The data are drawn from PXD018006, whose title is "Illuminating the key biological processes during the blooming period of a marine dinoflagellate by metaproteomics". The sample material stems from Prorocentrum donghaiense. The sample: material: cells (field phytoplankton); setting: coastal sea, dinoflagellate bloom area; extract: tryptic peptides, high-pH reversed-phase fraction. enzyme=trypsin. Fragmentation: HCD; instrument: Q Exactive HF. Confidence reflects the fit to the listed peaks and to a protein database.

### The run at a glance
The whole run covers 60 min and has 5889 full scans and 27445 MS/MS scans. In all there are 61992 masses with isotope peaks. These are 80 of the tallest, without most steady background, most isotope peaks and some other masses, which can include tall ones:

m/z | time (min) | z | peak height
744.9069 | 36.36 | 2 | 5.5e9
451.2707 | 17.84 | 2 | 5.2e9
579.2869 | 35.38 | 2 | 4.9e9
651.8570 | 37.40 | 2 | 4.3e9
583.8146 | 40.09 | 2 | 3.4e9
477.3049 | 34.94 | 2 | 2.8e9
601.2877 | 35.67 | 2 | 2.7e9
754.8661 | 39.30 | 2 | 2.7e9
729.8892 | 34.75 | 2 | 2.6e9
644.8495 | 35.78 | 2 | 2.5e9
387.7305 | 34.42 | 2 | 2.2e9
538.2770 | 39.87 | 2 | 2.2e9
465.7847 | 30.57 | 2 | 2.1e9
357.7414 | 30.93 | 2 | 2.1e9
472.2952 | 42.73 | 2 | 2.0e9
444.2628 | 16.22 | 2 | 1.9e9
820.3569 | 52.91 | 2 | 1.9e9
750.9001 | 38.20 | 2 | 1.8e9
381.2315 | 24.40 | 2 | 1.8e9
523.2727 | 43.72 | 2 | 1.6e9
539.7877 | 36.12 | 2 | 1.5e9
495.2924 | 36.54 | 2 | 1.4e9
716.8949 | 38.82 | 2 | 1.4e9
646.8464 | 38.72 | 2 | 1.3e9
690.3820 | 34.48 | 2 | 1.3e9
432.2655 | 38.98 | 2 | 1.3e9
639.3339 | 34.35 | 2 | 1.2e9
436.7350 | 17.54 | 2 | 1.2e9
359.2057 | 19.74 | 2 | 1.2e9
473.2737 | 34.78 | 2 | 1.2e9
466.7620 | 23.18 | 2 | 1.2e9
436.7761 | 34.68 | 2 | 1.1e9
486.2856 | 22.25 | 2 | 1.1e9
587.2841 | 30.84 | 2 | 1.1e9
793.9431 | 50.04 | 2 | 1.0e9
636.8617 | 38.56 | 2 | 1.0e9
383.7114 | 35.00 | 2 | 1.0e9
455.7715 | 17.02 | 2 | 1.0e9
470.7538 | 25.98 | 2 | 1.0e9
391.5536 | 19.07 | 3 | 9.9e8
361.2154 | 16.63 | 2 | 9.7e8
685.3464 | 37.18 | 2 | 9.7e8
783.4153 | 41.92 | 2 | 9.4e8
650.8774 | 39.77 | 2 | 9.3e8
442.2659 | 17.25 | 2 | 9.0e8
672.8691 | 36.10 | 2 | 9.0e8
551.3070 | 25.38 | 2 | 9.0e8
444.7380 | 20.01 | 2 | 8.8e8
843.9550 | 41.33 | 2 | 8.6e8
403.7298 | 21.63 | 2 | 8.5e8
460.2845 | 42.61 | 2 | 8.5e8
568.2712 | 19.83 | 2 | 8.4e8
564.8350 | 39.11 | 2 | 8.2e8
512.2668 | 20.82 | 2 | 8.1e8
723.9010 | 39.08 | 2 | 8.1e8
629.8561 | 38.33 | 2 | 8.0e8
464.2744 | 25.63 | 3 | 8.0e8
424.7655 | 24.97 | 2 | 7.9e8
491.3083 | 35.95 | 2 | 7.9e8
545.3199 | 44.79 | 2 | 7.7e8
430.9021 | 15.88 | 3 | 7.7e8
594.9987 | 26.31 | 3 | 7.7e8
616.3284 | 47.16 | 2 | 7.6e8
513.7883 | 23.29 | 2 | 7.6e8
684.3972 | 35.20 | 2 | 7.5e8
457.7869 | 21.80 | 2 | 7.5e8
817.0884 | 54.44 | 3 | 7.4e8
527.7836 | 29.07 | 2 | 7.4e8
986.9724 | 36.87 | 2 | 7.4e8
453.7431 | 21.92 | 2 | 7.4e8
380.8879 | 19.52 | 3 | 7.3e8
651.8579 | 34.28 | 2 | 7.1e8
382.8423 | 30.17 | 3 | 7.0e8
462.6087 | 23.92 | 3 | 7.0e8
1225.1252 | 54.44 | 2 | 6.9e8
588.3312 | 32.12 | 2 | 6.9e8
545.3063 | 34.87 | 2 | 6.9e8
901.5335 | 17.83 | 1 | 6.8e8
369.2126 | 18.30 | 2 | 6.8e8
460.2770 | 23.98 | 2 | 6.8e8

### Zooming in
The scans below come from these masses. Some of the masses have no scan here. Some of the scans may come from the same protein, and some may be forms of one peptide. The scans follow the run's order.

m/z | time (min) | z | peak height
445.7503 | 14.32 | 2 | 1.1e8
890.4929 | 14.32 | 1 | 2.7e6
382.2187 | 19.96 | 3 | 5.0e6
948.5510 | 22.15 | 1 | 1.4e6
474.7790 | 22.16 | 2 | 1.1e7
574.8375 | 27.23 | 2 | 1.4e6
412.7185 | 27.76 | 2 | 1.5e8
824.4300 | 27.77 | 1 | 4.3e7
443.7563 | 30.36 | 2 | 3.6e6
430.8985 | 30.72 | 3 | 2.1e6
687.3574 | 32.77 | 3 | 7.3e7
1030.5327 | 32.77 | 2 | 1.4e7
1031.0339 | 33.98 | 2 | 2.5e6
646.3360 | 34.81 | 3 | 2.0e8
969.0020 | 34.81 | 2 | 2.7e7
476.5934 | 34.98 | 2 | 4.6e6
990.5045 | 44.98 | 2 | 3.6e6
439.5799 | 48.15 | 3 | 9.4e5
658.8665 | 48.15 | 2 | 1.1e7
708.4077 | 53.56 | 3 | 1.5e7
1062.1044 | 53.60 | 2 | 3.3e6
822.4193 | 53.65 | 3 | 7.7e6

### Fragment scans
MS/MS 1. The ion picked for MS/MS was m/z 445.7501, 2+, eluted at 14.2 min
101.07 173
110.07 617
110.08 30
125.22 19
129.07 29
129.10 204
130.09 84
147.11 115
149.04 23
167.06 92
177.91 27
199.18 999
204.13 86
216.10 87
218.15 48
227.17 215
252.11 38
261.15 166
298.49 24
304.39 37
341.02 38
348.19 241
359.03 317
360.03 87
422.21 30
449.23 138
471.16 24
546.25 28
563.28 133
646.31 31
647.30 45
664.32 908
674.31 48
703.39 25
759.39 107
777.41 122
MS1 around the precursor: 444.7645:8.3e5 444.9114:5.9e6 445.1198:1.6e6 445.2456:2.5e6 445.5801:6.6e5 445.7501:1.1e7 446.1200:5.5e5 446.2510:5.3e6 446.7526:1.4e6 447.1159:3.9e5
Candidate: LLTNTSGGK
Confidence in the match: 99%
Assignments:
129.10	y1-H2O
130.09	y1-NH3
147.11	y1
199.18	a2
204.13	y2
216.10	internal TN
227.17	b2
261.15	y3
348.19	y4
449.23	y5
546.25	y6-NH3
563.28	y6
646.31	y7-H2O
647.30	y7-NH3
664.32	y7
759.39	y8-H2O
777.41	y8

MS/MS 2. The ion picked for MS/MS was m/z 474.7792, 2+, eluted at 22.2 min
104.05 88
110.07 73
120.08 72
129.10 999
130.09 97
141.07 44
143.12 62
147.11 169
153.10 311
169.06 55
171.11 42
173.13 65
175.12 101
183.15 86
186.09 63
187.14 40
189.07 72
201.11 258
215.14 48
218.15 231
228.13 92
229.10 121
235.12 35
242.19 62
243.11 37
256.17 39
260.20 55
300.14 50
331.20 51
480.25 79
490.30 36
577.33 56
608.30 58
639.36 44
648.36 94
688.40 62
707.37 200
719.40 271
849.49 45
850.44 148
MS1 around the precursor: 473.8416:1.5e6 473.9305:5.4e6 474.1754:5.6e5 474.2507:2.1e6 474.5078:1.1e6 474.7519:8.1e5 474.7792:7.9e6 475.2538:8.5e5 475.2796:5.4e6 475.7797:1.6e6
Candidate: LKVQFDAK
Confidence in the match: 99%
Assignments:
120.08	immonium F
129.10	y1-H2O
130.09	y1-NH3
147.11	y1
218.15	y2
242.19	b2
480.25	y4
608.30	y5
707.37	y6

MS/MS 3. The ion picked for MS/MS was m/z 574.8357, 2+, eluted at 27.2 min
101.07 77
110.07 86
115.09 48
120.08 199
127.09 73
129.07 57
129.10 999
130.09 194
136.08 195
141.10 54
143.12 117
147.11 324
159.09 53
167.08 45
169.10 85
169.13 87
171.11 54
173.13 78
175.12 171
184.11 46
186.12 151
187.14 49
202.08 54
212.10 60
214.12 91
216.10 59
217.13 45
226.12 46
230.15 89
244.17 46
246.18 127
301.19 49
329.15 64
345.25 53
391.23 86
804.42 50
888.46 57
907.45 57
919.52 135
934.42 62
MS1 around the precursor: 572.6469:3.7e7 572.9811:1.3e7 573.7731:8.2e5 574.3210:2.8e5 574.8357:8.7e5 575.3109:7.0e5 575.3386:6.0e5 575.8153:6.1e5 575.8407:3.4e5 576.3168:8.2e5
Candidate: TKDNVFVVVK
Confidence in the match: 40%
Assignments:
120.08	immonium F
129.10	y1-H2O
130.09	y1-NH3
147.11	y1
230.15	b2
246.18	y2
329.15	internal DNV
345.25	y3
804.42	b7
919.52	y8

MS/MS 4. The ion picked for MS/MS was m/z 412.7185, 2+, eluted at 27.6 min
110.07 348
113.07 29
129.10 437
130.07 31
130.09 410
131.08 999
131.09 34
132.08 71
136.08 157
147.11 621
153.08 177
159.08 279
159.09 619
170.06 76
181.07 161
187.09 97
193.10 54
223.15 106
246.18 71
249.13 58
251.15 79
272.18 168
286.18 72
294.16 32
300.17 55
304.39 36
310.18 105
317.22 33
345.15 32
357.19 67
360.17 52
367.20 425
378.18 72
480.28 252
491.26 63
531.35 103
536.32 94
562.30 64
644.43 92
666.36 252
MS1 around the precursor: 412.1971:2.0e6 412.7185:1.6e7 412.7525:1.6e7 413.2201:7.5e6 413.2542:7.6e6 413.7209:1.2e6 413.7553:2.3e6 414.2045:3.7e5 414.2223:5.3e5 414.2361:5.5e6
Candidate: SAWIGYK
Confidence in the match: 98%
Assignments:
129.10	y1-H2O
130.09	y1-NH3
131.08	a2
136.08	immonium Y
147.11	y1
159.08	b2
159.09	immonium W
272.18	internal WI-CO
300.17	internal WI
310.18	y2
345.15	b3
357.19	internal WIG
367.20	y3
480.28	y4
666.36	y5

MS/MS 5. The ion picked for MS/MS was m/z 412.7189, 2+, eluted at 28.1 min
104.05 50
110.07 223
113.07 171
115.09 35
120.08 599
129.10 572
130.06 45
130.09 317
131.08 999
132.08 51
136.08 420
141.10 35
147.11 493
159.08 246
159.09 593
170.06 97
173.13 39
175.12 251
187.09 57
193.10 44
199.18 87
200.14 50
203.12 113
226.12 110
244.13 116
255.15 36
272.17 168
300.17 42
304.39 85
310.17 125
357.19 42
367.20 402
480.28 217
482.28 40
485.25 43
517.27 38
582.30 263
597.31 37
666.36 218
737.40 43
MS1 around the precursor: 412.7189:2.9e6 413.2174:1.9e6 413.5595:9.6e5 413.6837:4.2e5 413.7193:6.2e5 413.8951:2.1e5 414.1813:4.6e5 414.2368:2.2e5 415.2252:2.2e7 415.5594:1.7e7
The same precursor as scan 4. The peaks in common include that scan's b2, y1, y2, y3, y4 and y5.
Candidate: SAWIGYK
Confidence in the match: 99%
Assignments:
129.10	y1-H2O
130.09	y1-NH3
131.08	a2
136.08	immonium Y
147.11	y1
159.08	b2
159.09	immonium W
272.17	internal WI-CO
300.17	internal WI
310.17	y2
357.19	internal WIG
367.20	y3
480.28	y4
666.36	y5
737.40	y6

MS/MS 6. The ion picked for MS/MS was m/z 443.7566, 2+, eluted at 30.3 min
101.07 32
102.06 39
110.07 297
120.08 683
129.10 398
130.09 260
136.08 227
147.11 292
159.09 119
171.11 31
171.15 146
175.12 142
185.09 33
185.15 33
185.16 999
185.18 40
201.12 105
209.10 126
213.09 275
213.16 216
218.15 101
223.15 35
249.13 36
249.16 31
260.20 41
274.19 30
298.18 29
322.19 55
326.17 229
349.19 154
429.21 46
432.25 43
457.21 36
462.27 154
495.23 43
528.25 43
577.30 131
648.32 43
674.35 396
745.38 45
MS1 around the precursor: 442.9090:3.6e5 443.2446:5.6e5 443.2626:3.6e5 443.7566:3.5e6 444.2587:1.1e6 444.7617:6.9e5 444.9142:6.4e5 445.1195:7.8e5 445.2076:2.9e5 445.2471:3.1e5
Candidate: IVPDIMAK
Confidence in the match: 95%
Assignments:
129.10	y1-H2O
130.09	y1-NH3
147.11	y1
185.09	internal PD-CO
185.16	a2
201.12	y2-NH3
213.09	internal PD
213.16	b2
218.15	y2
326.17	internal PDI
349.19	y3
457.21	internal PDIM
462.27	y4
528.25	internal PDIMA
577.30	y5
674.35	y6

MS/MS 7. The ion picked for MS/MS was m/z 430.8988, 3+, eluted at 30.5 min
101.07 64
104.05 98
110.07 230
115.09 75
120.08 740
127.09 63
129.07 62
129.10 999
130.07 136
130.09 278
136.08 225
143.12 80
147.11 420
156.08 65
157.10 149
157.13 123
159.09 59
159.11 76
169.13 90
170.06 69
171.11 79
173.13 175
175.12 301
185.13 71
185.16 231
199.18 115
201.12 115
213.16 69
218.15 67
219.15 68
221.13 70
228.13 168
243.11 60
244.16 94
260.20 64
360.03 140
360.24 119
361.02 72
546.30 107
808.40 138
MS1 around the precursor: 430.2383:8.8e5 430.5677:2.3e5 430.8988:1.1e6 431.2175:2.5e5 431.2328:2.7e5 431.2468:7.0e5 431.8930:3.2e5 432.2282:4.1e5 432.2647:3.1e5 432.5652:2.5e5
Candidate: GVGGLVFDAN(deam)GKR
Confidence in the match: 55%
Assignments:
120.08	immonium F
129.10	a2
157.10	b2
175.12	y1
228.13	internal GGL
360.24	y3
546.30	y5
808.40	y7

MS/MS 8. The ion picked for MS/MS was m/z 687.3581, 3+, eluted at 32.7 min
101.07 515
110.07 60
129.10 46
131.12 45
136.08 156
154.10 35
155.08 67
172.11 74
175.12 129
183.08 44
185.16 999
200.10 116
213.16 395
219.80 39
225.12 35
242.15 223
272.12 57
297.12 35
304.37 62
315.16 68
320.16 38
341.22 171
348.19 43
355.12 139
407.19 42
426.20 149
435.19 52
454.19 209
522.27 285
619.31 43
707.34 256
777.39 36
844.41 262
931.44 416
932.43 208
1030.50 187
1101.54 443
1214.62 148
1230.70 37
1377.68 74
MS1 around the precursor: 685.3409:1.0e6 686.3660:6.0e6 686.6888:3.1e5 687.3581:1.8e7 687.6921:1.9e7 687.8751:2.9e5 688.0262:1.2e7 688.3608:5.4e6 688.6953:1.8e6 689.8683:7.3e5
Candidate: VLQPSGVYIAVSHGQPSYR isolated at M+2
Confidence in the match: 70%
Other candidates: VLQ(deam)PSGVYIAVSHGQPSYR isolated at M+1 - 20%
A deamidated peptide is hard to tell from a heavier isotope of the unmodified one.
Assignments for the leading candidate:
101.07	immonium Q
110.07	immonium H
136.08	immonium Y
175.12	y1
185.16	a2
213.16	b2
242.15	internal LQ
320.16	internal GVY
341.22	b3
348.19	internal YIA
407.19	internal SGVY
522.27	y4
707.34	y6
844.41	y7
931.44	y8
1030.50	y9
1101.54	y10
1214.62	y11
1377.68	y12

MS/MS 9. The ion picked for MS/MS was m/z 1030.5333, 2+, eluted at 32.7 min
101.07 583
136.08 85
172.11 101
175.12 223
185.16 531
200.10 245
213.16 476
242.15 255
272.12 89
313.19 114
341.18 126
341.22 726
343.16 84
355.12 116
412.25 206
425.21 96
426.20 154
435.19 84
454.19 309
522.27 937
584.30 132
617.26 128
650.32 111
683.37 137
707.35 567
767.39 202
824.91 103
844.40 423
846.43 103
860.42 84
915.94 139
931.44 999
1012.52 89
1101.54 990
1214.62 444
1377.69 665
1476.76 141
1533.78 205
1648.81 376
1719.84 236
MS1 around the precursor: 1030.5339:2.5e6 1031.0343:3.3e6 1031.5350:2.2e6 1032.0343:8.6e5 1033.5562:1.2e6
Candidate: VLQPSGVYIAVSHGQPSYR isolated at M+2
Confidence in the match: 75%
Other candidates: VLQ(deam)PSGVYIAVSHGQPSYR isolated at M+1 - 10%
A deamidated peptide is hard to tell from a heavier isotope of the unmodified one.
Assignments for the leading candidate:
101.07	immonium Q
136.08	immonium Y
175.12	y1
185.16	a2
213.16	b2
242.15	internal LQ
341.18	internal PSGV
341.22	b3
425.21	y3
522.27	y4
650.32	y5
707.35	y6
767.39	y14++
844.40	y7
931.44	y8
1101.54	y10
1214.62	y11
1377.69	y12
1476.76	y13
1533.78	y14

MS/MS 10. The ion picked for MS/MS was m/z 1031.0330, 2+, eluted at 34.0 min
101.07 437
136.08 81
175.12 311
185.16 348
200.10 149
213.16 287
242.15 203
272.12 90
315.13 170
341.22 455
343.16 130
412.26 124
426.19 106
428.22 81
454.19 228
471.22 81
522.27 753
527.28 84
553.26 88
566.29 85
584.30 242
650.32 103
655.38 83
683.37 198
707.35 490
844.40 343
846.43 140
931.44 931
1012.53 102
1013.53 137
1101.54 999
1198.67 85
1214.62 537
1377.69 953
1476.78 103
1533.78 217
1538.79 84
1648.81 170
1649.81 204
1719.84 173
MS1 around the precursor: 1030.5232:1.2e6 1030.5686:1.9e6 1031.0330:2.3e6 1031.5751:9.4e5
Candidate: unassigned

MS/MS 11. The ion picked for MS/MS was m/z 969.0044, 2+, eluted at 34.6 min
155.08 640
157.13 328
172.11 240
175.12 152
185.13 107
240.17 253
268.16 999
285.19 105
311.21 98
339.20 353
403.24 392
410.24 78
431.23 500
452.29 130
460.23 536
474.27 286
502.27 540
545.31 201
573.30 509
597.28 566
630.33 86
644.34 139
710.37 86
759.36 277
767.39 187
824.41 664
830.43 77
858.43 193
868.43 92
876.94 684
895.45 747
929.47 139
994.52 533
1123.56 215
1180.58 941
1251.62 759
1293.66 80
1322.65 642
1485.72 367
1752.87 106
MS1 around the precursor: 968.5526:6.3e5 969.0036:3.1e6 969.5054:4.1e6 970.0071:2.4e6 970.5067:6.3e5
Candidate: AIPGLYAAGEVAGGIHGNNR
Confidence in the match: 99%
Assignments:
155.08	internal PG
157.13	a2
175.12	y1
185.13	b2
268.16	internal IPG
311.21	a4
339.20	b4
431.23	internal PGLY
452.29	b5
460.23	y4
502.27	internal PGLYA
573.30	internal PGLYAA
597.28	y5
710.37	y6
767.39	y7
824.41	y8
868.43	y18-NH3++
876.94	y18++
895.45	y9
994.52	y10
1123.56	y11
1180.58	y12
1251.62	y13
1322.65	y14
1485.72	y15
1752.87	y18

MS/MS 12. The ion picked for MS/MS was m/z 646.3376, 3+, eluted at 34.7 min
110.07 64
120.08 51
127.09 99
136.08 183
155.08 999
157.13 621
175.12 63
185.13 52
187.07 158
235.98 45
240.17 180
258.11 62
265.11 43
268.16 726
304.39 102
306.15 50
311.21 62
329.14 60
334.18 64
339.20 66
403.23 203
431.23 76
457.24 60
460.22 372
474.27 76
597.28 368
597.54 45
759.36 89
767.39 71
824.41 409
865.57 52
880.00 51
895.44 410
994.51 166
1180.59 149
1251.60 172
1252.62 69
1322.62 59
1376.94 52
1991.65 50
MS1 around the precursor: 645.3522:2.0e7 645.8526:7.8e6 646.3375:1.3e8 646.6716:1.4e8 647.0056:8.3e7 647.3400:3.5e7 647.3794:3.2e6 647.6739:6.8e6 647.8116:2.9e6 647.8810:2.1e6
Same neutral mass as scan 11, at another charge and at about the same time. Shared peaks include that scan's y4, y5, y7, y8, y9, y10, y12 and y13.
Candidate: AIPGLYAAGEVAGGIHGNNR
Confidence in the match: 99%
Assignments:
110.07	immonium H
127.09	internal PG-CO
136.08	immonium Y
155.08	internal PG
157.13	a2
175.12	y1
185.13	b2
187.07	internal GE
258.11	internal AGE
268.16	internal IPG
311.21	a4
329.14	internal AAGE
334.18	internal GLY
339.20	b4
431.23	internal PGLY
460.22	y4
597.28	y5
767.39	y7
824.41	y8
895.44	y9
994.51	y10
1180.59	y12
1251.60	y13

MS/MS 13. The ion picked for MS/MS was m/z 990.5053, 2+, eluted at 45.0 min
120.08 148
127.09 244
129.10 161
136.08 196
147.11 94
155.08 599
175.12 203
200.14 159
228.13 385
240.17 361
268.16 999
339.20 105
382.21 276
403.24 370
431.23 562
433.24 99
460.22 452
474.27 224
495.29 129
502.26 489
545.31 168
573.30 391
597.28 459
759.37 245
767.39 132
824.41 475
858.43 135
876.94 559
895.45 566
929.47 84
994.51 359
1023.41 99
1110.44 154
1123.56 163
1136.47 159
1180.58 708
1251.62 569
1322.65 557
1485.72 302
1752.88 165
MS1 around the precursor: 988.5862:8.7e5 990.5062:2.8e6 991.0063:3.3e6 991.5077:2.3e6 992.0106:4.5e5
Relative to scan 11, the neutral mass is about 43.00 Da heavier. Recurring here: scan 11's y10, y11, y12, y13, y14, y15, y18 and y18++. Shifted by that mass: scan 11's b2 to 228.13, b4 to 382.21, b5 to 495.29.
Candidate: (carb)-AIPGLYAAGEVAGGIHGNNR
Confidence in the match: 80%
Assignments:
127.09	internal PG-CO
136.08	immonium Y
155.08	internal PG
175.12	y1
200.14	a2
228.13	b2
268.16	internal IPG
382.21	b4
431.23	internal PGLY
460.22	y4
495.29	b5
502.26	internal PGLYA
573.30	internal PGLYAA
597.28	y5
767.39	y7
824.41	y8
876.94	y18++
895.45	y9
994.51	y10
1123.56	y11
1180.58	y12
1251.62	y13
1322.65	y14
1485.72	y15
1752.88	y18

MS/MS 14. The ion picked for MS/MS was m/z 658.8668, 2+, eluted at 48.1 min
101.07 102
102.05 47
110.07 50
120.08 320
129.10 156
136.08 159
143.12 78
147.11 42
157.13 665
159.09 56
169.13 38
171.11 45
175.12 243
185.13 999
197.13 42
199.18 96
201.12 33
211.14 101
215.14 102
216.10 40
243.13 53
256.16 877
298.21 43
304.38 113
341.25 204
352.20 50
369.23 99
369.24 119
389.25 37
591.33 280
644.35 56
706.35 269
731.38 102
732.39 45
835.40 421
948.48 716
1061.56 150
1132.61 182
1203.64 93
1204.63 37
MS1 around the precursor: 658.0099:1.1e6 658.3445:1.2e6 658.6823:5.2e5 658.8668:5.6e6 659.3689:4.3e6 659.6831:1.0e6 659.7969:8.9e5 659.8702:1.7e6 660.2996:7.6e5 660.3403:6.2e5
Candidate: IAAILEDAMTIR
Confidence in the match: 99%
Assignments:
102.05	immonium E
157.13	a2
175.12	y1
185.13	b2
197.13	internal TI-H2O
215.14	internal TI
243.13	internal LE
256.16	b3
298.21	internal AIL
341.25	a4
369.24	b4
389.25	y3
591.33	y5
706.35	y6
835.40	y7
948.48	y8
1061.56	y9
1132.61	y10
1203.64	y11

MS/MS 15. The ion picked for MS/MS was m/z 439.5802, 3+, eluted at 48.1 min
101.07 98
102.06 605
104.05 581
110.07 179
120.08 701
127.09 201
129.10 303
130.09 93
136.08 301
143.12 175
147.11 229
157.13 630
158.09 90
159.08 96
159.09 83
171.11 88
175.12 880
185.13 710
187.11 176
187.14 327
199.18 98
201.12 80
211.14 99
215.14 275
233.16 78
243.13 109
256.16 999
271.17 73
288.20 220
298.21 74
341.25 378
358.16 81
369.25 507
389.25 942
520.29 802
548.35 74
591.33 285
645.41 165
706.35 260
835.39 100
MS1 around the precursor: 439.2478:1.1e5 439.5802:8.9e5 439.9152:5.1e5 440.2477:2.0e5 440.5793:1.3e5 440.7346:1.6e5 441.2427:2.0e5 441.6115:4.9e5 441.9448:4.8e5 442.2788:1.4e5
Same neutral mass as scan 14, in a different charge state and at about the same time. The peaks in common include that scan's b2, b3, b4, y1, y3, y5, y6 and y7.
Candidate: IAAILEDAMTIR
Confidence in the match: 99%
Assignments:
102.06	immonium E
104.05	immonium M
157.13	a2
158.09	y1-NH3
175.12	y1
185.13	b2
187.14	internal TI-CO
215.14	internal TI
243.13	internal LE
256.16	b3
271.17	y2-NH3
288.20	y2
298.21	internal AIL
341.25	a4
358.16	internal LED
369.25	b4
389.25	y3
520.29	y4
591.33	y5
706.35	y6
835.39	y7

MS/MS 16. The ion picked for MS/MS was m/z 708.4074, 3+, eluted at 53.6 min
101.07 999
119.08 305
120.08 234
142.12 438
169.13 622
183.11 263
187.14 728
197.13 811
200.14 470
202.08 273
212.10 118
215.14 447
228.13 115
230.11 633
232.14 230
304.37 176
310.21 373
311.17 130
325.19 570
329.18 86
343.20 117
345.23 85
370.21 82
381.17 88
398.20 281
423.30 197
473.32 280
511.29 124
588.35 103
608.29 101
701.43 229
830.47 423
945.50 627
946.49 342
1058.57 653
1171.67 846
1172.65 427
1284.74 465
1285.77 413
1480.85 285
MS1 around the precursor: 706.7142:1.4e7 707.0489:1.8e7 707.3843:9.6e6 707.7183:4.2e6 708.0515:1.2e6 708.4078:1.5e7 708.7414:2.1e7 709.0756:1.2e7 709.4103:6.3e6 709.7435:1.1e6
Candidate: ITQVSNPVILIDEIDKLGR
Confidence in the match: 99%
Assignments:
101.07	immonium Q
187.14	a2
197.13	b2-H2O
200.14	internal QV-CO
202.08	internal SN
212.10	internal NP
215.14	b2
228.13	internal QV
230.11	internal TQ
232.14	y2
310.21	internal PVI
311.17	internal NPV
325.19	b3-H2O
329.18	internal TQV
343.20	b3
345.23	y3
398.20	internal VSNP
423.30	internal PVIL
473.32	y4
511.29	b5-H2O
588.35	y5
701.43	y6
830.47	y7
945.50	y8
1058.57	y9
1171.67	y10
1284.74	y11
1480.85	y13

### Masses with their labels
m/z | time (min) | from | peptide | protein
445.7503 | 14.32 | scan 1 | LLTNTSGGK | FAD-dependent oxidoreductase 2 FAD-binding domain-containing protein (A0ABN9Y4N9)
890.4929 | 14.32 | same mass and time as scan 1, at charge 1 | LLTNTSGGK | FAD-dependent oxidoreductase 2 FAD-binding domain-containing protein (A0ABN9Y4N9)
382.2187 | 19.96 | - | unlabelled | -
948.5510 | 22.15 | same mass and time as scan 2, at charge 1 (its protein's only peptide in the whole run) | LKVQFDAK | Tubulin-specific chaperone A (A0ABN9S7F4) (rests on one peptide)
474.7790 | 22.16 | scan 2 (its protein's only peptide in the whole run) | LKVQFDAK | Tubulin-specific chaperone A (A0ABN9S7F4) (rests on one peptide)
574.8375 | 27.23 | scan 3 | TKDNVFVVVK (only a guess) | -
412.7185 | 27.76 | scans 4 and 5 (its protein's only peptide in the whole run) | SAWIGYK | Cytochrome c1 (A0ABN9RTY7) (rests on one peptide)
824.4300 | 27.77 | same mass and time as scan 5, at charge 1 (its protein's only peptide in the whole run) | SAWIGYK | Cytochrome c1 (A0ABN9RTY7) (rests on one peptide)
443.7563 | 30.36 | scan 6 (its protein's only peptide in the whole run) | IVPDIMAK | Phosphoglycerate kinase (A0ABN9VWM9) (rests on one peptide)
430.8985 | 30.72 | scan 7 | GVGGLVFDAN(deam)GKR (uncertain) | FAD-dependent oxidoreductase 2 FAD-binding domain-containing protein (A0ABN9Y4N9), if the peptide is right
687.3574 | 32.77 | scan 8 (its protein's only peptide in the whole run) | VLQPSGVYIAVSHGQPSYR isolated at M+2 (uncertain) | a variant or close relative of Methyltransferase type 11 domain-containing protein (A0ABN9T4M2) (rests on one peptide)
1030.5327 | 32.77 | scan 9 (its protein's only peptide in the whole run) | VLQPSGVYIAVSHGQPSYR isolated at M+2 (uncertain) | a variant or close relative of Methyltransferase type 11 domain-containing protein (A0ABN9T4M2) (rests on one peptide)
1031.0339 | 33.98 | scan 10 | unlabelled | -
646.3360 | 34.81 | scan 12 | AIPGLYAAGEVAGGIHGNNR | FAD-dependent oxidoreductase 2 FAD-binding domain-containing protein (A0ABN9Y4N9)
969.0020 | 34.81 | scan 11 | AIPGLYAAGEVAGGIHGNNR | FAD-dependent oxidoreductase 2 FAD-binding domain-containing protein (A0ABN9Y4N9)
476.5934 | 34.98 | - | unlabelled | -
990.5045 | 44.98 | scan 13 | (carb)-AIPGLYAAGEVAGGIHGNNR (uncertain) | FAD-dependent oxidoreductase 2 FAD-binding domain-containing protein (A0ABN9Y4N9), if the peptide is right
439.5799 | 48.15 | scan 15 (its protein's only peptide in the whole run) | IAAILEDAMTIR | Superoxide dismutase (A0ABN9VJ71) (rests on one peptide)
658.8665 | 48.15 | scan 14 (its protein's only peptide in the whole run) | IAAILEDAMTIR | Superoxide dismutase (A0ABN9VJ71) (rests on one peptide)
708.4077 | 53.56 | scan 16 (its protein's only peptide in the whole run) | ITQVSNPVILIDEIDKLGR | Lon proteolytic domain-containing protein (A0ABN9TM32) (rests on one peptide)
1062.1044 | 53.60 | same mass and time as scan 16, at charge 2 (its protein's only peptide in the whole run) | ITQVSNPVILIDEIDKLGR | Lon proteolytic domain-containing protein (A0ABN9TM32) (rests on one peptide)
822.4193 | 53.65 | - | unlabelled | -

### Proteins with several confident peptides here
- Scans 1, 11 and 12: 2 peptides of FAD-dependent oxidoreductase 2 FAD-binding domain-containing protein (PCOR1329_LOCUS82335, A0ABN9Y4N9, Prorocentrum cordatum). These scans cover residues 342-350 and 625-644 of its 688 residues. Scans 7 and 13 may belong here too.